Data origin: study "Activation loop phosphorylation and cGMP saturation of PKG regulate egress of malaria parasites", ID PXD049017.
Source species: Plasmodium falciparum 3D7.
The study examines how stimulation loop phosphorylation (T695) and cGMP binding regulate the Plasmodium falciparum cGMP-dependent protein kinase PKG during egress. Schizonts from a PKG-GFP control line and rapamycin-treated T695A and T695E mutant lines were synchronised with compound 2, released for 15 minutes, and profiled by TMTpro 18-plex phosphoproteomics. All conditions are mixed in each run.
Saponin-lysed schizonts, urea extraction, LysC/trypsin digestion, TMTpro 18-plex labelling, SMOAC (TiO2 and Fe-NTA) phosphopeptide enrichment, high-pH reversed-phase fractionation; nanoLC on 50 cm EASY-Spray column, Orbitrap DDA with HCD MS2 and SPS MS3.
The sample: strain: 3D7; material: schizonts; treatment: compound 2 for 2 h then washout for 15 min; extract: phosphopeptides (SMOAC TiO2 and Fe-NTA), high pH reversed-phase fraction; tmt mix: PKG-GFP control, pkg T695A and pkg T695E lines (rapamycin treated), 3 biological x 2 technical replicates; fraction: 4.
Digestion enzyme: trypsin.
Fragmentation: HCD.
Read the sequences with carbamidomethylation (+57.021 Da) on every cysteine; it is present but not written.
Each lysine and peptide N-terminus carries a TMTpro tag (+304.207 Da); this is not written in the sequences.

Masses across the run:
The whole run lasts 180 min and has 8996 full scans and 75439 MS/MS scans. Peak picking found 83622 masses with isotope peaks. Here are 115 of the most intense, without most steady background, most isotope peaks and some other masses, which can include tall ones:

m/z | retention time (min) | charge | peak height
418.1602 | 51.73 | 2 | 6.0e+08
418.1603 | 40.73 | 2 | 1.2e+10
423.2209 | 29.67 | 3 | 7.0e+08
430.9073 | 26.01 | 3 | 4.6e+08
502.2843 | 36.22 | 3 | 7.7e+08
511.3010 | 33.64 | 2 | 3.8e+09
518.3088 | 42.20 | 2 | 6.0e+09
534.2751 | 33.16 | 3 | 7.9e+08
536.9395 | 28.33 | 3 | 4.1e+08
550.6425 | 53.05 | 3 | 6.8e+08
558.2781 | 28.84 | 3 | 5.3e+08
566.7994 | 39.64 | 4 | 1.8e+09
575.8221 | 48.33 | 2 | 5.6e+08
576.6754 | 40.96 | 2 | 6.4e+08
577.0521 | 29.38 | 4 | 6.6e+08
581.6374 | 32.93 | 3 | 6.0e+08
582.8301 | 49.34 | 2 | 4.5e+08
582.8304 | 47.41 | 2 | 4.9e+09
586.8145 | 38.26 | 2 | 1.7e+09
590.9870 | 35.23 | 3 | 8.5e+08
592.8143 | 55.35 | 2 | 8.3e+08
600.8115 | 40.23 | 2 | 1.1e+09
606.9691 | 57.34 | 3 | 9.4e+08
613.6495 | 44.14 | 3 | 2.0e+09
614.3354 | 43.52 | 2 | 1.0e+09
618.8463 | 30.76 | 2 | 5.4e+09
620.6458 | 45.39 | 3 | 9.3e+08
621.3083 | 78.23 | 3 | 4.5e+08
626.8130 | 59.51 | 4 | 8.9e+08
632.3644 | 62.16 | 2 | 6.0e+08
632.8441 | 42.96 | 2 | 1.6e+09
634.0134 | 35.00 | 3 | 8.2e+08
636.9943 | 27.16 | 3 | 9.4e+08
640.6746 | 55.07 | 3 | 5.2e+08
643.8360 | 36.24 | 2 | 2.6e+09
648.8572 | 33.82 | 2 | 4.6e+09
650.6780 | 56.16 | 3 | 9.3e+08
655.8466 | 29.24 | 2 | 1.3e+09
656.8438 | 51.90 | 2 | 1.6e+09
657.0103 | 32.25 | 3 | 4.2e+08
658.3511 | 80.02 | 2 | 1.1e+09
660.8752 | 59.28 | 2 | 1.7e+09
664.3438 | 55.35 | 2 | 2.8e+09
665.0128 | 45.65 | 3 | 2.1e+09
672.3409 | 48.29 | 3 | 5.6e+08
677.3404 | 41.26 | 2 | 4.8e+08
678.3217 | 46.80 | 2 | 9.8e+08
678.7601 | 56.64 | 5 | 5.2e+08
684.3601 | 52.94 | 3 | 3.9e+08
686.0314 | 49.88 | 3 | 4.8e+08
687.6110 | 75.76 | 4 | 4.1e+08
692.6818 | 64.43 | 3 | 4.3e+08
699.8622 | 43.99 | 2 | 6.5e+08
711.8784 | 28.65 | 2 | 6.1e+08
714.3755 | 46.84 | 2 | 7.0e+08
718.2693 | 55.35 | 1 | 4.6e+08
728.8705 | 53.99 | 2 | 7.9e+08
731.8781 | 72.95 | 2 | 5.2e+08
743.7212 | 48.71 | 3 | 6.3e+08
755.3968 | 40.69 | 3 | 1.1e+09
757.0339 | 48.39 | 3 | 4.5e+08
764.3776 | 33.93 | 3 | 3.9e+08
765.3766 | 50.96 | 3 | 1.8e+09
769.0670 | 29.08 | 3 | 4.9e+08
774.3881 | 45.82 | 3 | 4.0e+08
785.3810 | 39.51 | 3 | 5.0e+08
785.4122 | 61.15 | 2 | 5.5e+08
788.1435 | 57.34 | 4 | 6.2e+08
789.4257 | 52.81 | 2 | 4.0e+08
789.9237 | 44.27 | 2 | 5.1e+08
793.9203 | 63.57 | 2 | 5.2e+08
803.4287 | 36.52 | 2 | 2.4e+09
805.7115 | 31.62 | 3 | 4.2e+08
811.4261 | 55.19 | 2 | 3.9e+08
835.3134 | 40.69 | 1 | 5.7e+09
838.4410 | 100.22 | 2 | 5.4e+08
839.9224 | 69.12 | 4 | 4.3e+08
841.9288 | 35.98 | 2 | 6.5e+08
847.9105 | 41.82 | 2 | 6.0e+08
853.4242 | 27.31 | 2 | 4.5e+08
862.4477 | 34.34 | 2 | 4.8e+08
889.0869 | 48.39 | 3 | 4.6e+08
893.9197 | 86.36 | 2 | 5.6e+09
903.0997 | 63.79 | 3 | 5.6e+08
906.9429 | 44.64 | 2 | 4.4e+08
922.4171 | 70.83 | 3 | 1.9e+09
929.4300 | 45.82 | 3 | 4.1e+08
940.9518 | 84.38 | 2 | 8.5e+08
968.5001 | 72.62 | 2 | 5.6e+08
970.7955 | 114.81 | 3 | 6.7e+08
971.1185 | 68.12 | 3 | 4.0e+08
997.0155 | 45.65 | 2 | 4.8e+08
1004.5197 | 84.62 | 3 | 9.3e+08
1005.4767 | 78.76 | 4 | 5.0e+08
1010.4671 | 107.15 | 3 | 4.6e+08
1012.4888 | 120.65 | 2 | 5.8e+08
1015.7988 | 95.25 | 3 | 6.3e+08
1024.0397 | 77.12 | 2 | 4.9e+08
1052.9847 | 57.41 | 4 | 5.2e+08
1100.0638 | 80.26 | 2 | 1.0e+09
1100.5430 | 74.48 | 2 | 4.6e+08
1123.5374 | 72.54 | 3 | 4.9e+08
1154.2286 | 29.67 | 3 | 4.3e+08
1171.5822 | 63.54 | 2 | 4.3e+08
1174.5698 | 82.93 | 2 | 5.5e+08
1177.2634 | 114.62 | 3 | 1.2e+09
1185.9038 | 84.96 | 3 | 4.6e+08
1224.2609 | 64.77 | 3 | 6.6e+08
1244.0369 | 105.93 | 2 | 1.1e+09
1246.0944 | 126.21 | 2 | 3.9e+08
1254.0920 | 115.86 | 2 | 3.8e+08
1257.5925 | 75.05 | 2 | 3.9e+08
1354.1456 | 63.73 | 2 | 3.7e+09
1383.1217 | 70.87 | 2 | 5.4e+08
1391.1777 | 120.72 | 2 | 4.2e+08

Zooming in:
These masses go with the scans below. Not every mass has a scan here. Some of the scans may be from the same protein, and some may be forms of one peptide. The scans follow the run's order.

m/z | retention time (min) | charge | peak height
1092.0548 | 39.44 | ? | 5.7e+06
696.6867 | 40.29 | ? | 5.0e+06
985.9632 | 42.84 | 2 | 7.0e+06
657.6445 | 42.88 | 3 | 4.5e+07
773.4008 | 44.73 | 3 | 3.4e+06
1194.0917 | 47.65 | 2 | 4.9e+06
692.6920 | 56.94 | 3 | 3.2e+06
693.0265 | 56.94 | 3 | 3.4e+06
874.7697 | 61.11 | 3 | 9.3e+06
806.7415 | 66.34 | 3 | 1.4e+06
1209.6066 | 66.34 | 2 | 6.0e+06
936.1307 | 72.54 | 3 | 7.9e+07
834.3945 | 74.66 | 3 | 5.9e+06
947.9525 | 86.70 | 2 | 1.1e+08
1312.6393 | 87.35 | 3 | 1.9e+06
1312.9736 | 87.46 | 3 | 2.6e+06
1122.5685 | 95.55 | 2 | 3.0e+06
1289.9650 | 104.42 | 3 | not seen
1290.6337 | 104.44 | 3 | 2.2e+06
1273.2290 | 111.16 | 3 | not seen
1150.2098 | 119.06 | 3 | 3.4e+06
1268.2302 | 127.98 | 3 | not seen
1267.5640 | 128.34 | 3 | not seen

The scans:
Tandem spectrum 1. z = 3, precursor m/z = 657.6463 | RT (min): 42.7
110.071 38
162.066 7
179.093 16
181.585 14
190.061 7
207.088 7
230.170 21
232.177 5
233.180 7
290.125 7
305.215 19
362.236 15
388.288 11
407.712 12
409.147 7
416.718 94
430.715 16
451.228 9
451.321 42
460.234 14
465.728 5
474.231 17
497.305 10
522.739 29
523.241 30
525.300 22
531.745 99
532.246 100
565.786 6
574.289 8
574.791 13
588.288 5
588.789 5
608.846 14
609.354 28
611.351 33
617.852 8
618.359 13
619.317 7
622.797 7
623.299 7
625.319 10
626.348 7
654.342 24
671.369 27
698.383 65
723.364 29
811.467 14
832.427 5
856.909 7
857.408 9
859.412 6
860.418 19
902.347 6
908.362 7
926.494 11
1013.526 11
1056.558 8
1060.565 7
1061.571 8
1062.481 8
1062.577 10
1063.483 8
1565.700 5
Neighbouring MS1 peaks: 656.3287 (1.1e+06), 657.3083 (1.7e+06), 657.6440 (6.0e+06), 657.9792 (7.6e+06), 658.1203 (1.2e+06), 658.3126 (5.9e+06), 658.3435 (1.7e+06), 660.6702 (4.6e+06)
Leading candidate: GYES[Phospho]HSDISCK, probability 99%
Protein: Sox C-terminal domain-containing protein (PF3D7_1138000, Q8IHY4)
Labelled peaks: 532.246 b7-H3PO4(2+) iso1 | 531.745 b7-H3PO4(2+) | 698.383 y3 | 451.321 y1 | 110.071 H immonium | 611.351 y2 | 723.364 b4-H3PO4 | 654.342 b3 | 525.300 b2 | 305.215 whole tag | 860.418 b5-H3PO4 | 474.231 b6-H3PO4(2+) | 430.715 b5-H3PO4(2+) | 362.236 b1 | 811.467 y4 | 1013.526 y6 | 926.494 y5 | 497.305 a2 | 1063.483 b7-H3PO4 iso1 | 1062.481 b7-H3PO4 | 626.348 a3 | 588.789 b8-H3PO4(2+) iso1 | 588.288 b8-H3PO4(2+)

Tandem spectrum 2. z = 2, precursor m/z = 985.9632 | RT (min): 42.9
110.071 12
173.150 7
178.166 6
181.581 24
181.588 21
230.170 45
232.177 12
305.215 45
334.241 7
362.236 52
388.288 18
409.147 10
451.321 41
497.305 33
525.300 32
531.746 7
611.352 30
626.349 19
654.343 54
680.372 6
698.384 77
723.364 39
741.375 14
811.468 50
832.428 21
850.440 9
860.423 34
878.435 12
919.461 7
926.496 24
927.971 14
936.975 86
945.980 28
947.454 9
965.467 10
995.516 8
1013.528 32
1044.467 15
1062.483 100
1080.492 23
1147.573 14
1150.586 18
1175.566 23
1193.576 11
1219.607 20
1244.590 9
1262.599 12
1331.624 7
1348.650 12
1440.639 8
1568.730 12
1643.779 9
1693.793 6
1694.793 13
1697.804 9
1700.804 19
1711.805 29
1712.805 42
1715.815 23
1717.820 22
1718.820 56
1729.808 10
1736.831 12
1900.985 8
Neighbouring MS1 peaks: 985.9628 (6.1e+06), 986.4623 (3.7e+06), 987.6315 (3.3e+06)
Same neutral mass as scan 1, in a different charge state and at about the same time. A modification may sit on another residue here, which would move the fragments between the two sites. The peaks in common include scan 1's b1, b2, b3, y1, y2, y3, y4 and y5.
Leading candidate: GYESHS[Phospho]DISCK, probability 80%; or GYES[Phospho]HSDISCK, probability 20%
Same sequence; the site is what is uncertain.
Protein: Sox C-terminal domain-containing protein (PF3D7_1138000, Q8IHY4)
Labelled peaks, taking the likeliest candidate: 1062.483 b7-H3PO4 | 936.975 prec-H3PO4(2+) | 698.384 y3 | 654.343 b3 | 362.236 b1 | 811.468 y4 | 305.215 whole tag | 451.321 y1 | 723.364 b4-H2O | 860.423 b5-H2O | 497.305 a2 | 525.300 b2 | 611.352 y2 | 926.496 y5 | 1175.566 b8-H3PO4 | 1219.607 y8-H3PO4 | 626.349 a3 | 741.375 b4 | 110.071 H immonium | 878.435 b5 | 1348.650 y9-H3PO4 | 1262.599 b9-H3PO4 | 947.454 b6-H3PO4 | 850.440 a5 | 995.516 y6-H3PO4 | 334.241 a1 | 531.746 b7-H3PO4(2+) | 680.372 y3-H2O

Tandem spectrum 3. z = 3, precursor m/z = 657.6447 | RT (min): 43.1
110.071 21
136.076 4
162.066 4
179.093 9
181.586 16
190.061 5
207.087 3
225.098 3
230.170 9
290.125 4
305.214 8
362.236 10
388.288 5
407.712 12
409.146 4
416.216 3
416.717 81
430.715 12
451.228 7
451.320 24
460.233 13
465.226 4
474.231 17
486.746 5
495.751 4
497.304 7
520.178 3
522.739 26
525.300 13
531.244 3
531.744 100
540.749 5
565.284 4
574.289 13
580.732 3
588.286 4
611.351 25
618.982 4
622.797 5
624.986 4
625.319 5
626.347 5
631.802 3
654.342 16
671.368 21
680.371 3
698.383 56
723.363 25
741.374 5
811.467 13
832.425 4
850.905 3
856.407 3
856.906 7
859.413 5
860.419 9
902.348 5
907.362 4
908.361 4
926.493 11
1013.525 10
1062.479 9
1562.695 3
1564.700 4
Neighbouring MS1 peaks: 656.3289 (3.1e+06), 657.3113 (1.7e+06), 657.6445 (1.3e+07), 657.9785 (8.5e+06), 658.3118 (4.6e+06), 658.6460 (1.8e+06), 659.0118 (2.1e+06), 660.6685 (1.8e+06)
Same precursor as scan 1 and at about the same time. The peaks in common include that scan's b2, b3, y1, y2, y3, y4, y5 and y6.
Leading candidate: GYES[Phospho]HSDISCK, probability 95%
Protein: Sox C-terminal domain-containing protein (PF3D7_1138000, Q8IHY4)
Labelled peaks: 531.744 b7-H3PO4(2+) | 698.383 y3 | 723.363 b4-H3PO4 | 611.351 y2 | 451.320 y1 | 110.071 H immonium | 474.231 b6-H3PO4(2+) | 654.342 b3 | 525.300 b2 | 811.467 y4 | 430.715 b5-H3PO4(2+) | 926.493 y5 | 1013.525 y6 | 362.236 b1 | 860.419 b5-H3PO4 | 1062.479 b7-H3PO4 | 305.214 whole tag | 497.304 a2 | 625.319 prec-H3PO4(3+) iso1 | 626.347 a3 | 624.986 prec-H3PO4(3+) | 588.286 b8-H3PO4(2+) | 136.076 Y immonium | 631.802 b9-H3PO4(2+) | 680.371 y3-H2O | 580.732 b7(2+) | 207.087 HS-H2O internal | 225.098 HS internal

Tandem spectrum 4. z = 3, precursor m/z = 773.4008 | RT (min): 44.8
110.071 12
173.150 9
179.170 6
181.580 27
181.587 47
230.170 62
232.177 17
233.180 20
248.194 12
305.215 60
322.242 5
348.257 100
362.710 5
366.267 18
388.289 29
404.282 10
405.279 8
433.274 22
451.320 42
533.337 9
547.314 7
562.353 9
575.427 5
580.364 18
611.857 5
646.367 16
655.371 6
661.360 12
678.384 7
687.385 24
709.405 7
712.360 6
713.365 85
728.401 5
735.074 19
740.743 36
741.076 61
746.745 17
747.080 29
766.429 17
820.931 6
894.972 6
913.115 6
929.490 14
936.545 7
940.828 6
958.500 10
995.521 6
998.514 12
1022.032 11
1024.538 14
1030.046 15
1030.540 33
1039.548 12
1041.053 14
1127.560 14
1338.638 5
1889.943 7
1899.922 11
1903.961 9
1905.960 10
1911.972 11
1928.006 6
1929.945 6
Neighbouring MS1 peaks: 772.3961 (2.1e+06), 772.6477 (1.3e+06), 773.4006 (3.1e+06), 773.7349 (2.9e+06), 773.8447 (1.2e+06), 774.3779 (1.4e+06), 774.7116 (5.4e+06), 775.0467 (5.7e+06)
Leading candidate: QNNKES[Phospho]YGEEK, probability 99%
Protein: Rhoptry protein (PF3D7_1466900, Q8IKG8)
Labelled peaks: 741.076 prec-H3PO4(3+) iso1 | 305.215 whole tag | 451.320 y1 | 740.743 prec-H3PO4(3+) | 433.274 b1 | 580.364 y2 | 766.429 y4 | 646.367 b6-H3PO4(2+) | 1127.560 y7-H3PO4 | 929.490 y5 | 998.514 y6-H3PO4 | 661.360 b3 | 562.353 y2-H2O | 405.279 a1 | 709.405 y3 | 547.314 b2 | 820.931 b9-H3PO4(2+) | 611.857 b5(2+)

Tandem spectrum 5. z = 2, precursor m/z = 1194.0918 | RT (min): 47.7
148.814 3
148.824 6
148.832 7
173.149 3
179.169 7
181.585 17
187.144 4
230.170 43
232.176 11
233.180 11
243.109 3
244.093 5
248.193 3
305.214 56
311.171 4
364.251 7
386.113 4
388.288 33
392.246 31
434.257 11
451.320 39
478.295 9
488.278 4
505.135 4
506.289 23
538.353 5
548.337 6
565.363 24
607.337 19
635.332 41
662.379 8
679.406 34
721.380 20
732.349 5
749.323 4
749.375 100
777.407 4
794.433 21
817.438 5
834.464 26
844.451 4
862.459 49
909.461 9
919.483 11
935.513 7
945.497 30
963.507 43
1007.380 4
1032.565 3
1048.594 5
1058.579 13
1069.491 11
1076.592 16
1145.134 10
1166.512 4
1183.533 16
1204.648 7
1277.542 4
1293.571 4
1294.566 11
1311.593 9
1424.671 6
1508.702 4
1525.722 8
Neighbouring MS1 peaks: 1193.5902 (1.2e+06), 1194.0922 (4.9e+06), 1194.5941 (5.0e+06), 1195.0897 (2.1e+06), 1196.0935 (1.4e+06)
Leading candidate: SNENITIQNCDDNNK, probability 99%
Protein: Sox C-terminal domain-containing protein (PF3D7_1138000, Q8IHY4)
Labelled peaks: 749.375 b4 | 305.214 whole tag | 862.459 b5 | 963.507 b6 | 635.332 b3 | 451.320 y1 | 679.406 y3 | 392.246 b1 | 945.497 b6-H2O | 834.464 a5 | 565.363 y2 | 506.289 b2 | 794.433 y4 | 721.380 a4 | 607.337 a3 | 1076.592 b7 | 1183.533 y7 | 1058.579 b7-H2O | 1294.566 y8-NH3 | 1069.491 y6 | 909.461 y5 | 1311.593 y8 | 478.295 a2 | 662.379 y3-NH3 | 1525.722 y10 | 1204.648 b8 | 935.513 a6 | 364.251 a1 | 548.337 y2-NH3 | 1424.671 y9 | 1048.594 a7 | 732.349 b4-NH3 | 244.093 NE internal | 1293.571 y8-H2O | 844.451 b5-H2O | 488.278 b2-H2O | 1508.702 y10-NH3 | 777.407 y4-NH3 | 1166.512 y7-NH3 | 505.135 NCDD internal | 243.109 QN internal

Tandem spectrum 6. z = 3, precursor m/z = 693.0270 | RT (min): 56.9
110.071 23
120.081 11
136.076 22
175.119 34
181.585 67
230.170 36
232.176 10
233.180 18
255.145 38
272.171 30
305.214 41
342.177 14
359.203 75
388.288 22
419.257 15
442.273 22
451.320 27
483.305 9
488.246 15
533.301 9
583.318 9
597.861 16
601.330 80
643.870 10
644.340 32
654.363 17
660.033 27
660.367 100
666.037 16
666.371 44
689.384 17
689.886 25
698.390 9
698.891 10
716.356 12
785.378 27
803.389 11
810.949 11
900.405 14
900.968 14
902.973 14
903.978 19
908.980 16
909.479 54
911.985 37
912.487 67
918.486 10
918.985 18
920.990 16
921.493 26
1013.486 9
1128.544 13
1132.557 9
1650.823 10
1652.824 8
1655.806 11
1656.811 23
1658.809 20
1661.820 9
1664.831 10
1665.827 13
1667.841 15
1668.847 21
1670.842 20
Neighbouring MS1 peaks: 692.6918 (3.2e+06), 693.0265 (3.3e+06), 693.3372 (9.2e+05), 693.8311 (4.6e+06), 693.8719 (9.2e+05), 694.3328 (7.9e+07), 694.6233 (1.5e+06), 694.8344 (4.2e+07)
Leading candidate: NNKLDS[Phospho]DIESPR at M+1, probability 99%
Protein: Sox C-terminal domain-containing protein (PF3D7_1138000, Q8IHY4)
Labelled peaks: 660.367 prec-H3PO4(3+) iso1 | 601.330 y5 | 359.203 y3 | 305.214 whole tag | 255.145 y2-NH3 | 175.119 y1 | 272.171 y2 | 660.033 prec-H3PO4(3+) | 785.378 y7-H3PO4 | 689.886 b7-H3PO4(2+) iso1 | 689.384 b7-H3PO4(2+) | 419.257 b1 | 488.246 y4 | 342.177 y3-NH3 | 900.405 y8-H3PO4 | 716.356 y6 | 533.301 b2 | 1013.486 y9-H3PO4 | 583.318 y5-H2O | 483.305 b3(2+)

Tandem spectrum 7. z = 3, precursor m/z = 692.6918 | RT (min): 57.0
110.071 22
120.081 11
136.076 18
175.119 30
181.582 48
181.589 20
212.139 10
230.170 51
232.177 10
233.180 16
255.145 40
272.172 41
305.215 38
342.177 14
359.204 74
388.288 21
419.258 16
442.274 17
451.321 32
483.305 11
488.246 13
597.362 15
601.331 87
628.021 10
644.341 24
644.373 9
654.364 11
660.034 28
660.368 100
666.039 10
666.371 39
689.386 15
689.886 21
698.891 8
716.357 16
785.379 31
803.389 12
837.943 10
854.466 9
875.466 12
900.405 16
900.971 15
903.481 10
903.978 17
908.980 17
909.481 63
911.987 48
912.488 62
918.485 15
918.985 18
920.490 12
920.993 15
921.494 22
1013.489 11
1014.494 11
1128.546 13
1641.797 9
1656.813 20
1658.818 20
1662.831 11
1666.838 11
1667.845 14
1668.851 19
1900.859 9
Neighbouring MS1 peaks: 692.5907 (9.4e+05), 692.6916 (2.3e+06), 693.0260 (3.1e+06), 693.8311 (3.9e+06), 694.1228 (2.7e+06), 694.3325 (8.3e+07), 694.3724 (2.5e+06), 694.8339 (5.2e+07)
Leading candidate: NNKLDS[Phospho]DIESPR, probability 99%
Protein: Sox C-terminal domain-containing protein (PF3D7_1138000, Q8IHY4)
Labelled peaks: 601.331 y5 | 359.204 y3 | 272.172 y2 | 255.145 y2-NH3 | 305.215 whole tag | 785.379 y7-H3PO4 | 175.119 y1 | 660.034 prec-H3PO4(3+) | 689.886 b7-H3PO4(2+) iso1 | 716.357 y6 | 900.405 y8-H3PO4 | 419.258 b1 | 689.386 b7-H3PO4(2+) | 597.362 b5(2+) | 342.177 y3-NH3 | 488.246 y4 | 1014.494 y9-H3PO4 iso1 | 1013.489 y9-H3PO4 | 483.305 b3(2+)

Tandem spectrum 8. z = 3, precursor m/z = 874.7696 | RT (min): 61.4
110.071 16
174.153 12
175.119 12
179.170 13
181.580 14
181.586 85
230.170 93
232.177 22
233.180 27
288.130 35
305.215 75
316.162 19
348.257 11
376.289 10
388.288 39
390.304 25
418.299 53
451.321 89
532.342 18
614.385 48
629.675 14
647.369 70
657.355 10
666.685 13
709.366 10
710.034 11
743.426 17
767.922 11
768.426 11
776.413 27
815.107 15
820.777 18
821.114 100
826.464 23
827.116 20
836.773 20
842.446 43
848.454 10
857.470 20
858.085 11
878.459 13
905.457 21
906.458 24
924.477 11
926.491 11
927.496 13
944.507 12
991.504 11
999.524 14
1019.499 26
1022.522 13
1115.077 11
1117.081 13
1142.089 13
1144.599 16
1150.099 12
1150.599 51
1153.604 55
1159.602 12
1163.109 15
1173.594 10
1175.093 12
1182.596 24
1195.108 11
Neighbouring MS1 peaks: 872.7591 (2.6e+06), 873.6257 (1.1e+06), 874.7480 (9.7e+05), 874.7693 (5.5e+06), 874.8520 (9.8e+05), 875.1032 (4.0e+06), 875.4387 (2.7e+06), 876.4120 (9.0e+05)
Leading candidate: LNDEENM[Oxidation]KS[Phospho]NEYK, probability 99%
Protein: Sox C-terminal domain-containing protein (PF3D7_1138000, Q8IHY4)
Labelled peaks: 451.321 y1 | 305.215 whole tag | 647.369 b3 | 418.299 b1 | 614.385 y2 | 776.413 b4 | 1019.499 b6 | 390.304 a1 | 906.458 b5 iso1 | 905.457 b5 | 857.470 y4 | 532.342 b2 | 743.426 y3 | 927.496 y5-H3PO4 iso1 | 991.504 a6 | 926.491 y5-H3PO4

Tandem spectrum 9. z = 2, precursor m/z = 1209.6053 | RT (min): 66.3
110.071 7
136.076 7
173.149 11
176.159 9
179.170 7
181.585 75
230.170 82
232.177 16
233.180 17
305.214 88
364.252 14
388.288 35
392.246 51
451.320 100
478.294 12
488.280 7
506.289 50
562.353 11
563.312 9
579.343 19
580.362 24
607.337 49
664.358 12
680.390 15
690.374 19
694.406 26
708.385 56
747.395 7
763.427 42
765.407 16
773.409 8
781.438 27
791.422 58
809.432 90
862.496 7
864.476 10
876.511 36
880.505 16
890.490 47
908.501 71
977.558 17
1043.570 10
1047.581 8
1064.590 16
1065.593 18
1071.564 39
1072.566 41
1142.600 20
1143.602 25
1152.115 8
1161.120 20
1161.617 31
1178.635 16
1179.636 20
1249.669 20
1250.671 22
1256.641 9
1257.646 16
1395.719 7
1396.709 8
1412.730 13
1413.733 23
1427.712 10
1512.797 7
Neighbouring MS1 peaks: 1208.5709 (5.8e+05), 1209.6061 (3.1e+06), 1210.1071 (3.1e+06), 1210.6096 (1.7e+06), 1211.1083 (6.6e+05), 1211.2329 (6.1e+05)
Leading candidate: SNTTTVYANSTLS[Phospho]NEK, probability 95%; or SNTTTVYANST[Phospho]LSNEK, probability 5%
Same sequence; the site is what is uncertain.
Protein: Sox C-terminal domain-containing protein (PF3D7_1138000, Q8IHY4)
Labelled peaks, taking the likeliest candidate: 451.320 y1 | 809.432 b5 | 305.214 whole tag | 908.501 b6 | 791.422 b5-H2O | 708.385 b4 | 392.246 b1 | 506.289 b2 | 607.337 b3 | 890.490 b6-H2O | 763.427 y4-H3PO4 | 1072.566 b7 iso1 | 1071.564 b7 | 876.511 y5-H3PO4 | 781.438 a5 | 694.406 y3 | 1143.602 b8 iso1 | 580.362 y2 | 1250.671 y9-H3PO4 iso1 | 1142.600 b8 | 1249.669 y9-H3PO4 | 1179.636 y8-H3PO4 iso1 | 579.343 a3 | 690.374 b4-H2O | 1065.593 y7-H3PO4 iso1 | 977.558 y6-H3PO4 | 1064.590 y7-H3PO4 | 880.505 a6 | 1178.635 y8-H3PO4 | 680.390 a4 | 364.252 a1 | 1412.730 y10-H3PO4 | 478.294 a2 | 562.353 y2-H2O | 1043.570 a7 | 1256.641 b9 | 488.280 b2-H2O | 136.076 Y immonium

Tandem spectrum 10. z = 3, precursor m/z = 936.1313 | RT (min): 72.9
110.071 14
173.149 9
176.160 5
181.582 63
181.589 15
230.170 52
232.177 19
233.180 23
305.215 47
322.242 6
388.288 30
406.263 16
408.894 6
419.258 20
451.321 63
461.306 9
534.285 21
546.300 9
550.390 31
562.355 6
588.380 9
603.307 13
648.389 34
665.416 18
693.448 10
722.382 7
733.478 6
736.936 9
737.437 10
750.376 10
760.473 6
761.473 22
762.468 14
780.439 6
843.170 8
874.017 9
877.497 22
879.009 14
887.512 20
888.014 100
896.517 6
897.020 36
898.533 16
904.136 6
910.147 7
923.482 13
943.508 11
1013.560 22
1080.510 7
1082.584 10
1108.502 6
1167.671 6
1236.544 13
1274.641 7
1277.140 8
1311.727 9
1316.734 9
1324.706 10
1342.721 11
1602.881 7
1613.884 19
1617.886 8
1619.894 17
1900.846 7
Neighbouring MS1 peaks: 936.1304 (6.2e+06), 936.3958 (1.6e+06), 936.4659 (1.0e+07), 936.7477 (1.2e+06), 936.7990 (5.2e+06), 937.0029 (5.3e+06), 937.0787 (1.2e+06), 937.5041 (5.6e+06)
Leading candidate: NDS[Phospho]FNENEPKYDDVK, probability 99%
Protein: Rhoptry protein (PF3D7_1466900, Q8IKG8)
Labelled peaks: 451.321 y1 | 305.215 whole tag | 648.389 y3-NH3 | 550.390 y2 | 534.285 b2 | 419.258 b1 | 665.416 y3 | 923.482 PKYDD internal | 603.307 b3-H3PO4 | 1236.544 b8-H3PO4 | 943.508 y5 | 737.437 y7(2+) iso1 | 750.376 b4-H3PO4 | 736.936 y7(2+) | 780.439 y4

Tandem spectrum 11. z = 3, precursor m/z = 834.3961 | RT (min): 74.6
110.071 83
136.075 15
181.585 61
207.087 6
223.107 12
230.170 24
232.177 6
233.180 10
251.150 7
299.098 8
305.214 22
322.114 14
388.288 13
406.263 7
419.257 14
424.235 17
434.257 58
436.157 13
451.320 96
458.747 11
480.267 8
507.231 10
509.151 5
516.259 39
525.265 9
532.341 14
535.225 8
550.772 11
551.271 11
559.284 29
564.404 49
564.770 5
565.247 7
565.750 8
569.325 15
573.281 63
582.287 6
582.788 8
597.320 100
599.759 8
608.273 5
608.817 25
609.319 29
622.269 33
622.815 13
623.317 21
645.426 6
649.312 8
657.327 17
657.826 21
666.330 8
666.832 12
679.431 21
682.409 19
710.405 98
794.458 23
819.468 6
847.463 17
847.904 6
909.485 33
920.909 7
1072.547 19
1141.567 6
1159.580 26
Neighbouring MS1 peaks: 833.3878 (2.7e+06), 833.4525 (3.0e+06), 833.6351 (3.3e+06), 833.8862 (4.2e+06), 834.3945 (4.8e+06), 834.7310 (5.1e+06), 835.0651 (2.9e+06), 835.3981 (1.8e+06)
Leading candidate: EYIHS[Phospho]DNVSYDDDIK, probability 99%
Protein: Rhoptry protein (PF3D7_1466900, Q8IKG8)
Labelled peaks: 597.320 b2 | 710.405 b3 | 451.320 y1 | 110.071 H immonium | 573.281 b7-H3PO4(2+) | 434.257 b1 | 564.404 y2 | 516.259 b6-H3PO4(2+) | 622.269 b7(2+) | 909.485 y5 | 1159.580 y7 | 794.458 y4 | 305.214 whole tag | 679.431 y3 | 682.409 a3 | 1072.547 y6 | 847.463 b4 | 424.235 b4(2+) | 569.325 a2 | 136.075 Y immonium | 622.815 b8-H3PO4(2+) | 666.832 b9-H3PO4(2+) iso1 | 458.747 b5-H3PO4(2+) | 565.750 b6(2+) iso1 | 666.330 b9-H3PO4(2+) | 251.150 IH internal | 406.263 a1 | 565.247 b6(2+) | 1141.567 y7-H2O | 819.468 a4 | 509.151 YDDD internal

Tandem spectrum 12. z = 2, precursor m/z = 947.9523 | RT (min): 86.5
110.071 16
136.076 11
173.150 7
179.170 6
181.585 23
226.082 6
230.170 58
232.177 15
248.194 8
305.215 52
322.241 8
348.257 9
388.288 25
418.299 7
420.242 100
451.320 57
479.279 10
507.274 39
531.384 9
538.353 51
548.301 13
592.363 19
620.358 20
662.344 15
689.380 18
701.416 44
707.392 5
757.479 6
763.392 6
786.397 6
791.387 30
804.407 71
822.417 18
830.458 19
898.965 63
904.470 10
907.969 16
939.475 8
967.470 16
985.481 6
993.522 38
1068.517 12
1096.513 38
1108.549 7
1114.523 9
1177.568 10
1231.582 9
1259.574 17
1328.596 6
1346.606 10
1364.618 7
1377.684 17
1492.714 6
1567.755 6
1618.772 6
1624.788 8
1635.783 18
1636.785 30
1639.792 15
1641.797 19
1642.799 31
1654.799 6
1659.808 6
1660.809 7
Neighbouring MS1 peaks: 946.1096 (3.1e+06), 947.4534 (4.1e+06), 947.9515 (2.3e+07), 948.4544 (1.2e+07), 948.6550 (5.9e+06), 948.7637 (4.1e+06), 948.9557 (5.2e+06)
Leading candidate: DSLS[Phospho]DYEYSK, probability 99%
Protein: Sox C-terminal domain-containing protein (PF3D7_1138000, Q8IHY4)
Labelled peaks: 420.242 b1 | 804.407 b5-H3PO4 | 898.965 prec-H3PO4(2+) | 451.320 y1 | 305.215 whole tag | 538.353 y2 | 701.416 y3 | 507.274 b2 | 1096.513 b7-H3PO4 | 993.522 y5 | 620.358 b3 | 592.363 a3 | 830.458 y4 | 689.380 b4-H3PO4 | 1377.684 y9-H3PO4 | 1259.574 b8-H3PO4 | 967.470 b6-H3PO4 | 136.076 Y immonium | 479.279 a2 | 1177.568 y7-H3PO4 | 1346.606 b9-H3PO4 | 1108.549 y6

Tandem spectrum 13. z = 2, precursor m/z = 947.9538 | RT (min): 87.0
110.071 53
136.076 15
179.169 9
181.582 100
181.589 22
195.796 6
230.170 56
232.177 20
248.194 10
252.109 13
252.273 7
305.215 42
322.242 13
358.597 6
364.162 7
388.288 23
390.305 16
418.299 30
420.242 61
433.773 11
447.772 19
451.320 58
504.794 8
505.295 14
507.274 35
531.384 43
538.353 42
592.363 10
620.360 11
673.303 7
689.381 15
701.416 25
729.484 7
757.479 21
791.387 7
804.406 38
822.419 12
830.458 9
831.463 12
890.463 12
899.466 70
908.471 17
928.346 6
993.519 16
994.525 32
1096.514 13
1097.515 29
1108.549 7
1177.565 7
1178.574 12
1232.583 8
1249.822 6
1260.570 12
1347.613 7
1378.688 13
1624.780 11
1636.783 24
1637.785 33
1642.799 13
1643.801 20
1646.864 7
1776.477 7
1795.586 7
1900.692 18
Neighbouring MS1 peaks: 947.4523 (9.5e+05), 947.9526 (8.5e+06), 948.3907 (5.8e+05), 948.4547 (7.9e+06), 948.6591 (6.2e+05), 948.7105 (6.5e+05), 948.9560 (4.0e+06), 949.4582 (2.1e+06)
Same precursor as scan 12. Recurring here: scan 12's b2, b3, y1, y2, y3, y4, y5 and y6.
Leading candidate: DSLS[Phospho]DYEYSK, probability 99%
Protein: Sox C-terminal domain-containing protein (PF3D7_1138000, Q8IHY4)
Labelled peaks: 420.242 b1 | 451.320 y1 | 305.215 whole tag | 538.353 y2 | 804.406 b5-H3PO4 | 507.274 b2 | 701.416 y3 | 993.519 y5 | 689.381 b4-H3PO4 | 136.076 Y immonium | 1096.514 b7-H3PO4 | 620.360 b3 | 592.363 a3 | 830.458 y4 | 1177.565 y7-H3PO4 | 1108.549 y6

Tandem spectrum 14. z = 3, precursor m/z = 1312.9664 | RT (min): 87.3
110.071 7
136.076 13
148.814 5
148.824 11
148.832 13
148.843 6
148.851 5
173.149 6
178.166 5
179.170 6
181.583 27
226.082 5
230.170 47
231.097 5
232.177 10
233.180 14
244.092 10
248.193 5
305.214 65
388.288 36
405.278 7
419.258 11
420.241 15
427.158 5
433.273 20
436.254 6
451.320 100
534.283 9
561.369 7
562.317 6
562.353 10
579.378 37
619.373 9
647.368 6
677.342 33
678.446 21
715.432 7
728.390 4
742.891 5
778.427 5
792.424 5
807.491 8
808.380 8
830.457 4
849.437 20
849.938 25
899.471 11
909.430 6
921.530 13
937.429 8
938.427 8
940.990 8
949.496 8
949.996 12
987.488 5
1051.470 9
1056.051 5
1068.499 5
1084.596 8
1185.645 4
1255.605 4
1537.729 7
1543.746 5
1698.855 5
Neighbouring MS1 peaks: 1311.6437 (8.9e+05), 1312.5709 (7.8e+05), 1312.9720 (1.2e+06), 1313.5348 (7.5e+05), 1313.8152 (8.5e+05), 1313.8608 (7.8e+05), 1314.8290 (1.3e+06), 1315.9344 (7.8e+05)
Leading candidate: QEDMENKVDVTVNES[Phospho]N[Deamidated]TETYNEVQK, probability 55%; or QEDMENKVDVTVNES[Phospho]NTETYNEVQK at M+1, probability 15%; or QEDMENKVDVTVN[Deamidated]ES[Phospho]NTETYNEVQK, probability 10%; or QEDMEN[Deamidated]KVDVTVNES[Phospho]NTETYNEVQK, probability 5%; or other, probability 15%
The 1 Da shift has two readings: isotope or deamidation.
Protein: Sox C-terminal domain-containing protein (PF3D7_1138000, Q8IHY4)
Labelled peaks, taking the likeliest candidate: 451.320 y1 | 305.214 whole tag | 579.378 y2 | 677.342 b3 | 849.938 b9(2+) iso1 | 678.446 y3 | 849.437 b9(2+) | 433.273 b1 | 136.076 Y immonium | 921.530 y5 | 949.996 b11(2+) iso1 | 244.092 EN internal | 562.353 y2-NH3 | 1051.470 b6 | 534.283 y6-NH3(2+) | 808.380 b4 | 1084.596 y6 | 938.427 b5 iso1 | 940.990 b11-NH3(2+) | 807.491 y4 | 949.496 b11(2+) | 937.429 b5 | 561.369 y2-H2O | 405.278 a1 | 562.317 b2 | 909.430 a5 | 231.097 TE internal | 1056.051 b13(2+) | 226.082 EN-H2O internal | 1185.645 y7

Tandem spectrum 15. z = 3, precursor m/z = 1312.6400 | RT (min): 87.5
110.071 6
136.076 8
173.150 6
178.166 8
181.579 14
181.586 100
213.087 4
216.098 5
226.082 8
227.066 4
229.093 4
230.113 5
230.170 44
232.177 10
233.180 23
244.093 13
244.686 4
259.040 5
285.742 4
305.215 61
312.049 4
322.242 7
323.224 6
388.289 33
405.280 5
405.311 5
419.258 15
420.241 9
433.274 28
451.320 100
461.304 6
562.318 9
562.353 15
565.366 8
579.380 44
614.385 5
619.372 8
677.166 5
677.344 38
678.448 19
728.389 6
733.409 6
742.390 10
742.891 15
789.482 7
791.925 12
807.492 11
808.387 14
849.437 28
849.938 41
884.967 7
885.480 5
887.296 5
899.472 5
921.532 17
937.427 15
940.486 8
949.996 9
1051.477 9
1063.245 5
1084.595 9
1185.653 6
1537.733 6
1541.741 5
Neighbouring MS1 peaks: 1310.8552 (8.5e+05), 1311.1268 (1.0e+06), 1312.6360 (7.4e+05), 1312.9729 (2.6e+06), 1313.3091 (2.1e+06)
Leading candidate: QEDMENKVDVT[Phospho]VNESNTETYNEVQK, probability 65%; or QEDMENKVDVTVNES[Phospho]NTETYNEVQK, probability 20%; or QEDMENKVDVTVNESNT[Phospho]ETYNEVQK, probability 10%
Same sequence; the site is what is uncertain.
Protein: Sox C-terminal domain-containing protein (PF3D7_1138000, Q8IHY4)
Labelled peaks, taking the likeliest candidate: 451.320 y1 | 305.215 whole tag | 579.380 y2 | 849.938 b9(2+) iso1 | 677.344 b3 | 433.274 b1 | 849.437 b9(2+) | 678.448 y3 | 921.532 y5 | 742.891 b7(2+) iso1 | 937.427 b5 | 562.353 y2-NH3 | 808.387 b4 | 244.093 EN internal | 791.925 b8(2+) | 807.492 y4 | 742.390 b7(2+) | 562.318 b2 | 1051.477 b6 | 1084.595 y6 | 226.082 EN-H2O internal | 940.486 b11-H3PO4(2+) | 136.076 Y immonium | 789.482 y4-H2O | 1185.653 y7 | 405.280 a1 | 216.098 NT internal

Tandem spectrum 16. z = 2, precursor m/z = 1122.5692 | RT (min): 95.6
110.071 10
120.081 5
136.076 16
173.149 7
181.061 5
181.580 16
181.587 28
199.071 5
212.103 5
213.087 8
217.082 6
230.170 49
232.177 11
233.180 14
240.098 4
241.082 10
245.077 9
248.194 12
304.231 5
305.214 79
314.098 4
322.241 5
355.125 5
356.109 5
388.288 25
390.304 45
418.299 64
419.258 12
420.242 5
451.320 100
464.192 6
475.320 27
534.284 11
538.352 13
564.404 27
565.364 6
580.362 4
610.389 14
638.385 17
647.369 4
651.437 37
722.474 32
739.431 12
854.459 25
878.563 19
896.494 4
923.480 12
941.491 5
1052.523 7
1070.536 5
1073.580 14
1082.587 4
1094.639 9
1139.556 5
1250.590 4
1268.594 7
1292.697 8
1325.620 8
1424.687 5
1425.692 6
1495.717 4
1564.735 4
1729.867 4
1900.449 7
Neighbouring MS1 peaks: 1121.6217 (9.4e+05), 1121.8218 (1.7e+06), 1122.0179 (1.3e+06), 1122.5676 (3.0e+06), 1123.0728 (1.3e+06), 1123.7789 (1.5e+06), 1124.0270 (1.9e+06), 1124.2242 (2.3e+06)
Leading candidate: IGYTDSES[Phospho]EGVASIK, probability 90%; or IGYTDS[Phospho]ESEGVASIK, probability 10%
Same sequence; the site is what is uncertain.
Protein: Sox C-terminal domain-containing protein (PF3D7_1138000, Q8IHY4)
Labelled peaks, taking the likeliest candidate: 451.320 y1 | 305.214 whole tag | 418.299 b1 | 390.304 a1 | 651.437 y3 | 722.474 y4 | 564.404 y2 | 475.320 b2 | 854.459 b5 | 878.563 y6 | 638.385 b3 | 136.076 Y immonium | 610.389 a3 | 1073.580 prec-H3PO4(2+) | 739.431 b4 | 923.480 b6-H2O | 1325.620 b10-H3PO4 | 1292.697 y10-H3PO4 | 1268.594 b9-H3PO4 | 1052.523 b7-H2O | 1425.692 b11-H3PO4 iso1 | 217.082 TD internal | 199.071 TD-H2O internal | 1139.556 b8-H3PO4 | 1424.687 b11-H3PO4 | 1070.536 b7 | 941.491 b6 | 1495.717 b12-H3PO4

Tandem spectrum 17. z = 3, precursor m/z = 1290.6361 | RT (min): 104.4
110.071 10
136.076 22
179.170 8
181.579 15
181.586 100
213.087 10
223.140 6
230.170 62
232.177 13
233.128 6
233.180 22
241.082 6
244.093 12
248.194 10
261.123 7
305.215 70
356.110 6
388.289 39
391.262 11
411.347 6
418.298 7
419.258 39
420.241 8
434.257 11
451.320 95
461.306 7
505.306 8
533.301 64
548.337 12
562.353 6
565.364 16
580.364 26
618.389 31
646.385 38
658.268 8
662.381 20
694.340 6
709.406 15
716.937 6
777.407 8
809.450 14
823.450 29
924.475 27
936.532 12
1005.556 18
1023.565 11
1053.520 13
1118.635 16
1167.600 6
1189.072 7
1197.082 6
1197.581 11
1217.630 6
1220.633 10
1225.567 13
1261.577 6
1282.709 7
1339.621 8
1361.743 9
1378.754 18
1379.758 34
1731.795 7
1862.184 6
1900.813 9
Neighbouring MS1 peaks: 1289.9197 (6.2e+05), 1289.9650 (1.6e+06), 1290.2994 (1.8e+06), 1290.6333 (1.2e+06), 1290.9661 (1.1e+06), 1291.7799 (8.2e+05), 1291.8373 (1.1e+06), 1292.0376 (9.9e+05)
Leading candidate: NNIYDEGDNLYDNKDPYIS[Phospho]INEEK at M+2, probability 99%
Protein: Rhoptry protein (PF3D7_1466900, Q8IKG8)
Labelled peaks: 451.320 y1 | 305.215 whole tag | 533.301 b2 | 419.258 b1 | 646.385 b3 | 1379.758 y9-H3PO4 iso1 | 618.389 a3 | 823.450 y4 | 924.475 b5 | 580.364 y2 | 136.076 Y immonium | 662.381 DNK internal | 1378.754 y9-H3PO4 | 1005.556 y6-H3PO4 | 1118.635 y7-H3PO4 | 709.406 y3 | 809.450 b4 | 1225.567 b8 | 1053.520 b6 | 548.337 KD internal | 936.532 y5 | 244.093 NE internal | 391.262 a1 | 1197.581 a8 | 213.087 DP internal | 505.306 a2 | 777.407 DNKD internal | 1339.621 b9 | 261.123 PY internal | 562.353 y2-H2O | 233.128 PY-CO internal

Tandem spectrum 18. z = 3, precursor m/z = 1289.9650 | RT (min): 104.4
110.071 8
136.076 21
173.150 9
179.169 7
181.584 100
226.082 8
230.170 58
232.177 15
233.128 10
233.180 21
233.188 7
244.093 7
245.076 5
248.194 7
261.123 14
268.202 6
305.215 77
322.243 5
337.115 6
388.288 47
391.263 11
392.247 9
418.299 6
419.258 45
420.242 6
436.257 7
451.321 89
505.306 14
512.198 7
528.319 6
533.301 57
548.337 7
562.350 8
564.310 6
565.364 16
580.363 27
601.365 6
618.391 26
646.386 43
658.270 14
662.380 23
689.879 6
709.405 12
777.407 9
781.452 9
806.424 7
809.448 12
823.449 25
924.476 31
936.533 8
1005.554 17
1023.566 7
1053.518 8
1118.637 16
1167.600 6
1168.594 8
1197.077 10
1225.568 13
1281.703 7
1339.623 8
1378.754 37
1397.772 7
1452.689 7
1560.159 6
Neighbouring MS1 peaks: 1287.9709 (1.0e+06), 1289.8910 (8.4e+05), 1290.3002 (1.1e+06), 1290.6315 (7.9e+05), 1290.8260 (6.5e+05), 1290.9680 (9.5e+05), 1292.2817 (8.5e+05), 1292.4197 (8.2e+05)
Leading candidate: NNIYDEGDNLYDNKDPYIS[Phospho]INEEK, probability 99%
Protein: Rhoptry protein (PF3D7_1466900, Q8IKG8)
Labelled peaks: 451.321 y1 | 305.215 whole tag | 533.301 b2 | 419.258 b1 | 646.386 b3 | 1378.754 y9-H3PO4 | 924.476 b5 | 580.363 y2 | 618.391 a3 | 823.449 y4 | 662.380 DNK internal | 136.076 Y immonium | 1005.554 y6-H3PO4 | 1118.637 y7-H3PO4 | 505.306 a2 | 261.123 PY internal | 1225.568 b8 | 709.405 y3 | 809.448 b4 | 391.263 a1 | 233.128 PY-CO internal | 777.407 DNKD internal | 781.452 a4 | 562.350 y2-H2O | 1053.518 b6 | 936.533 y5 | 226.082 NE-H2O internal | 548.337 KD internal | 1281.703 y8-H3PO4 | 806.424 y4-NH3 | 244.093 NE internal | 1452.689 b10 | 689.879 y9-H3PO4(2+) | 245.076 DE internal

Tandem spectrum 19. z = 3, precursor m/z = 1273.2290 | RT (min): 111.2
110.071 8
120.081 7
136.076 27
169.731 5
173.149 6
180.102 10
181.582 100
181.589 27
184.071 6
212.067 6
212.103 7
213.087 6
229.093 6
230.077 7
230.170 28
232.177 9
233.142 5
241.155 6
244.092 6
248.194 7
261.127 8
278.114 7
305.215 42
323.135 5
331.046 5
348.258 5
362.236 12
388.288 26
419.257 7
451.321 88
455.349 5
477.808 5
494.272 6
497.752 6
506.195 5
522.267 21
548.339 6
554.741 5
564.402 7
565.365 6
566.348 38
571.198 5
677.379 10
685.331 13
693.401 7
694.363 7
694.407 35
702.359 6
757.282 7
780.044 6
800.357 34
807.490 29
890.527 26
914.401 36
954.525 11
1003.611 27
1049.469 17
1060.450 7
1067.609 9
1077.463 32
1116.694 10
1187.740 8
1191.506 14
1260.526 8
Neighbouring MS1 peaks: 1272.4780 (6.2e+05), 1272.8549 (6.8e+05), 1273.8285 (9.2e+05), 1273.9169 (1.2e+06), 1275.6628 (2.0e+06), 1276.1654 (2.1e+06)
Leading candidate: GCYDNYNS[Phospho]NNNYNDDEQTAILM[Oxidation]LQDK at M+1, probability 55%; or GCYDNYNSNNNYNDDEQT[Phospho]AILM[Oxidation]LQDK at M+1, probability 30%; or GCYDNYNSNNNY[Phospho]NDDEQTAILM[Oxidation]LQDK at M+1, probability 5%
Same sequence; the site is what is uncertain.
Protein: Sox C-terminal domain-containing protein (PF3D7_1138000, Q8IHY4)
Labelled peaks, taking the likeliest candidate: 451.321 y1 | 305.215 whole tag | 566.348 y2 | 914.401 b5 | 694.407 y3 | 800.357 b4 | 1077.463 b6 | 807.490 y4 | 1003.611 y6-CH4SO | 136.076 Y immonium | 890.527 y5-CH4SO | 522.267 b2 | 1049.469 a6 | 1191.506 b7 | 685.331 b3 | 362.236 b1 | 954.525 y5 | 677.379 y3-NH3 | 1116.694 y7-CH4SO | 1067.609 y6 | 1187.740 y8-CH4SO | 261.127 LM[Oxidation] internal | 1260.526 b8-H3PO4 | 278.114 NY internal | 230.077 DN internal | 548.339 y2-H2O | 494.272 a2 | 229.093 NN internal | 244.092 QD internal

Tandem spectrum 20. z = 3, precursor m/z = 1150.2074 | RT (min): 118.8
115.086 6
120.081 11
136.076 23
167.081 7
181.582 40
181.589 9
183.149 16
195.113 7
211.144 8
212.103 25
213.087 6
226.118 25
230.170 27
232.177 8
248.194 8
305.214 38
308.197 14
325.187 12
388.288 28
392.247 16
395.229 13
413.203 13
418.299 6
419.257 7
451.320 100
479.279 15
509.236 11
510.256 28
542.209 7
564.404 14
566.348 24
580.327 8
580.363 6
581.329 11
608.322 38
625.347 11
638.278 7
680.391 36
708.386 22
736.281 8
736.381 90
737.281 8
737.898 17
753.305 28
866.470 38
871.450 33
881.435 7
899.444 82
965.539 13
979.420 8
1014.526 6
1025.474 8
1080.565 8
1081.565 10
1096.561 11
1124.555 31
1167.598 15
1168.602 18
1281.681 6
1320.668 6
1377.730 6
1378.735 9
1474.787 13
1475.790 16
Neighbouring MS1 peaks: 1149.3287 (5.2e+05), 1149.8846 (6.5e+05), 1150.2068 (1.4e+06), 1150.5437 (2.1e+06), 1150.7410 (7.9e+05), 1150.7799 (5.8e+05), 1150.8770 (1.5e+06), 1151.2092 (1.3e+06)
Leading candidate: SSEQYPQPNLS[Phospho]DEDPPISDVWNDK, probability 99%
Protein: Rhoptry protein (PF3D7_1466900, Q8IKG8)
Labelled peaks: 451.320 y1 | 736.381 b4 | 899.444 b5 | 608.322 b3 | 305.214 whole tag | 866.470 y4 | 680.391 y3 | 871.450 a5 | 1124.555 b7 | 510.256 PPISD internal | 212.103 PN internal | 226.118 PQ internal | 566.348 y2 | 136.076 Y immonium | 708.386 a4 | 1168.602 y7 iso1 | 737.898 y10(2+) | 183.149 PI-CO internal | 392.247 b1 | 1475.790 y10 iso1 | 479.279 b2 | 1167.598 y7 | 308.197 PPI internal | 395.229 PPIS internal | 413.203 PISD internal | 965.539 y5 | 1474.787 y10 | 325.187 PNL internal | 1096.561 a7 | 1081.565 y6 iso1 | 1080.565 y6 | 211.144 PI internal | 580.327 a3 | 195.113 PP internal | 881.435 b5-H2O | 213.087 DP internal | 1377.730 y9

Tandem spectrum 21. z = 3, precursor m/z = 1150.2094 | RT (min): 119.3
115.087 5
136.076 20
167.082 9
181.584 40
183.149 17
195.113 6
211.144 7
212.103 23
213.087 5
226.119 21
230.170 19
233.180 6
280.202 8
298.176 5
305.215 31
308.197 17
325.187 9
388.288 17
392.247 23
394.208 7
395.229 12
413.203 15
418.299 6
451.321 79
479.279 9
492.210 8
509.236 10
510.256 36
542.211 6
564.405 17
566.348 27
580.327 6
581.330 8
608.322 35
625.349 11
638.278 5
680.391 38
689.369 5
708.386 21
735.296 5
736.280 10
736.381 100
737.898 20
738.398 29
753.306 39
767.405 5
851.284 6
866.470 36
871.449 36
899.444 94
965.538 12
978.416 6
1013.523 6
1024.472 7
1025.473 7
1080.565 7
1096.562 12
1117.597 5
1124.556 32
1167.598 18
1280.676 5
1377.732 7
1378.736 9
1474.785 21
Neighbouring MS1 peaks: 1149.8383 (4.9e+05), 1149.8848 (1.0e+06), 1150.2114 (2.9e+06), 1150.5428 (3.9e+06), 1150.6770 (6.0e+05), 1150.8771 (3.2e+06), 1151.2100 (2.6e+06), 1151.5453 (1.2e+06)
Same precursor as scan 20. Recurring here: scan 20's y3, y4, y5, y6, y7, y9, y10 and y10(2+).
Leading candidate: SSEQYPQPNLS[Phospho]DEDPPISDVWNDK, probability 99%
Protein: Rhoptry protein (PF3D7_1466900, Q8IKG8)
Labelled peaks: 736.381 b4 | 899.444 b5 | 451.321 y1 | 680.391 y3 | 866.470 y4 | 871.449 a5 | 510.256 PPISD internal | 608.322 b3 | 1124.556 b7 | 305.215 whole tag | 738.398 y10(2+) iso1 | 566.348 y2 | 392.247 b1 | 212.103 PN internal | 226.119 PQ internal | 708.386 a4 | 1474.785 y10 | 136.076 Y immonium | 737.898 y10(2+) | 1167.598 y7 | 308.197 PPI internal | 183.149 PI-CO internal | 413.203 PISD internal | 395.229 PPIS internal | 1096.562 a7 | 965.538 y5 | 479.279 b2 | 1378.736 y9 iso1 | 325.187 PNL internal | 211.144 PI internal | 1377.732 y9 | 1080.565 y6 | 195.113 PP internal | 580.327 a3 | 1280.676 y8 | 298.176 PIS internal | 213.087 DP internal | 689.369 y9(2+)

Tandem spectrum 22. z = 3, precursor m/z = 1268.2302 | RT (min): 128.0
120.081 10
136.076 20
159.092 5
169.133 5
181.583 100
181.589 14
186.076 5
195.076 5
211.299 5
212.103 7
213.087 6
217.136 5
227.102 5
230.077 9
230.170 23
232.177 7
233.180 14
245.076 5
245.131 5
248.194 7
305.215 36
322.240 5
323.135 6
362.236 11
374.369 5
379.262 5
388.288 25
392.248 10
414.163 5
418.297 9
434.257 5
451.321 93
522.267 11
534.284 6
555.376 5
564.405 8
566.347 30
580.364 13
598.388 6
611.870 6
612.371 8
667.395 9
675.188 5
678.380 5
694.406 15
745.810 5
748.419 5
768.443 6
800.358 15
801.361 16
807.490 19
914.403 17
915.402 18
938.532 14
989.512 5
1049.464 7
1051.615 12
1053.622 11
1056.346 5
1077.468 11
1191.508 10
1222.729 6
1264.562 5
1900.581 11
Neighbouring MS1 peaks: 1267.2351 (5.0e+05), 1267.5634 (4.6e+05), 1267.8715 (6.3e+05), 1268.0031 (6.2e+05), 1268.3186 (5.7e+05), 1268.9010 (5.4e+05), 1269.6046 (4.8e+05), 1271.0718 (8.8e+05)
Leading candidate: GCYDNYNS[Phospho]NNNYNDDEQTAILMLQDK at M+2, probability 50%; or GCYDNYNSNNNYNDDEQT[Phospho]AILMLQDK at M+2, probability 20%; or GCYDNYNSNNNY[Phospho]NDDEQTAILMLQDK at M+2, probability 10%; or other, probability 20%
Same sequence; the site is what is uncertain.
Protein: Sox C-terminal domain-containing protein (PF3D7_1138000, Q8IHY4), if the peptide is right
Labelled peaks, taking the likeliest candidate: 451.321 y1 | 305.215 whole tag | 566.347 y2 | 136.076 Y immonium | 807.490 y4 | 915.402 b5 iso1 | 914.403 b5 | 801.361 b4 iso1 | 800.358 b4 | 694.406 y3 | 938.532 y5 | 1051.615 y6 | 362.236 b1 | 1077.468 b6 | 522.267 b2 | 1191.508 b7 | 1049.464 a6

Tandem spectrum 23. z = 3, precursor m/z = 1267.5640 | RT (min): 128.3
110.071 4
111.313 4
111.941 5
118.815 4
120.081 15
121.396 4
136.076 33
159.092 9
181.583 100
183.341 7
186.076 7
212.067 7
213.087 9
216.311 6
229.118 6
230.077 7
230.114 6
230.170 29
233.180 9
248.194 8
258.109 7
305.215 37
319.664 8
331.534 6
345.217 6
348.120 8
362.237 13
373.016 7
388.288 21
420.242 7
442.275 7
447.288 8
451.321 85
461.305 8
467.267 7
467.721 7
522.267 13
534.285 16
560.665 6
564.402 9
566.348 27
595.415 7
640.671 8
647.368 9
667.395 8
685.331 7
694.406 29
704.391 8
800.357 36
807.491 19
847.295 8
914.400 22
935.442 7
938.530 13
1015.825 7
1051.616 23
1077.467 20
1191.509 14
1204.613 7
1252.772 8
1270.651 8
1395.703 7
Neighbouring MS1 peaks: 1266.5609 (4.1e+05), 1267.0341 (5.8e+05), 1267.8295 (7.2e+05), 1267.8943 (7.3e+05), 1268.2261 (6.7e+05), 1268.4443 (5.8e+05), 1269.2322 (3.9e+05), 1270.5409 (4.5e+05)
Leading candidate: GCYDNYNS[Phospho]NNNYNDDEQTAILMLQDK, probability 50%; or GCYDNYNSNNNYNDDEQT[Phospho]AILMLQDK, probability 35%; or GCYDNYNSNNNY[Phospho]NDDEQTAILMLQDK, probability 10%
Same sequence; the site is what is uncertain.
Protein: Sox C-terminal domain-containing protein (PF3D7_1138000, Q8IHY4)
Labelled peaks, taking the likeliest candidate: 451.321 y1 | 305.215 whole tag | 800.357 b4 | 136.076 Y immonium | 694.406 y3 | 566.348 y2 | 1051.616 y6 | 914.400 b5 | 1077.467 b6 | 807.491 y4 | 1191.509 b7 | 522.267 b2 | 938.530 y5 | 362.237 b1 | 230.077 DN internal | 685.331 b3 | 258.109 EQ internal | 230.114 QT internal

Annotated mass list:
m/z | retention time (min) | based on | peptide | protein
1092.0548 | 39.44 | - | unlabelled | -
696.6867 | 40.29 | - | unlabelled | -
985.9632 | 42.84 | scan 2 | GYESHS[Phospho]DISCK (site uncertain) | Sox C-terminal domain-containing protein (Q8IHY4)
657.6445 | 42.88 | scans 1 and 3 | GYES[Phospho]HSDISCK | Sox C-terminal domain-containing protein (Q8IHY4)
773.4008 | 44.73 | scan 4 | QNNKES[Phospho]YGEEK | Rhoptry protein (Q8IKG8)
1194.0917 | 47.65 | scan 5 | SNENITIQNCDDNNK | Sox C-terminal domain-containing protein (Q8IHY4)
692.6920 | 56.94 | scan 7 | NNKLDS[Phospho]DIESPR | Sox C-terminal domain-containing protein (Q8IHY4)
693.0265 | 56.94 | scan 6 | NNKLDS[Phospho]DIESPR at M+1 | Sox C-terminal domain-containing protein (Q8IHY4)
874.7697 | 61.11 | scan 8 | LNDEENM[Oxidation]KS[Phospho]NEYK | Sox C-terminal domain-containing protein (Q8IHY4)
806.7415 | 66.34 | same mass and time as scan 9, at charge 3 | SNTTTVYANSTLS[Phospho]NEK (site uncertain) | Sox C-terminal domain-containing protein (Q8IHY4)
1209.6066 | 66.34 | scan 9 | SNTTTVYANSTLS[Phospho]NEK (site uncertain) | Sox C-terminal domain-containing protein (Q8IHY4)
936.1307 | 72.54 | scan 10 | NDS[Phospho]FNENEPKYDDVK | Rhoptry protein (Q8IKG8)
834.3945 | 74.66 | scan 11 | EYIHS[Phospho]DNVSYDDDIK | Rhoptry protein (Q8IKG8)
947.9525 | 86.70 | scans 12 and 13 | DSLS[Phospho]DYEYSK | Sox C-terminal domain-containing protein (Q8IHY4)
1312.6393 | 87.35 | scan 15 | QEDMENKVDVT[Phospho]VNESNTETYNEVQK (site uncertain) | Sox C-terminal domain-containing protein (Q8IHY4)
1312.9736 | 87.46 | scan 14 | QEDMENKVDVTVNES[Phospho]N[Deamidated]TETYNEVQK (uncertain) | Sox C-terminal domain-containing protein (Q8IHY4)
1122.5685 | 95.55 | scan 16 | IGYTDSES[Phospho]EGVASIK (site uncertain) | Sox C-terminal domain-containing protein (Q8IHY4)
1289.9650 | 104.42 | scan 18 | NNIYDEGDNLYDNKDPYIS[Phospho]INEEK | Rhoptry protein (Q8IKG8)
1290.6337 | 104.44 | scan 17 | NNIYDEGDNLYDNKDPYIS[Phospho]INEEK at M+2 | Rhoptry protein (Q8IKG8)
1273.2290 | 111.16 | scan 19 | GCYDNYNS[Phospho]NNNYNDDEQTAILM[Oxidation]LQDK at M+1 (site uncertain) | Sox C-terminal domain-containing protein (Q8IHY4)
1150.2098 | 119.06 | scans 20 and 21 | SSEQYPQPNLS[Phospho]DEDPPISDVWNDK | Rhoptry protein (Q8IKG8)
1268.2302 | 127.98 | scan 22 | GCYDNYNS[Phospho]NNNYNDDEQTAILMLQDK at M+2 (uncertain) | Sox C-terminal domain-containing protein (Q8IHY4), if the peptide is right
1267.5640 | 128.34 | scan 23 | GCYDNYNS[Phospho]NNNYNDDEQTAILMLQDK (site uncertain) | Sox C-terminal domain-containing protein (Q8IHY4)

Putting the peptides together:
- Scans 1, 2, 3, 5, 6, 7, 8, 9, 12, 13, 14, 15, 16, 19 and 23: 9 peptides of Sox C-terminal domain-containing protein (PF3D7_1138000, Q8IHY4). These scans cover residues 30-55, 94-115, 529-544, 574-588, 929-953, 967-992 and 1017-1029 of its 2849 residues. Scan 22 may belong here too.
- Scans 4, 10, 11, 17, 18, 20 and 21: 5 peptides of Rhoptry protein (PF3D7_1466900, Q8IKG8). These scans cover residues 783-793, 1047-1061, 1122-1160 and 1382-1405 of its 1416 residues.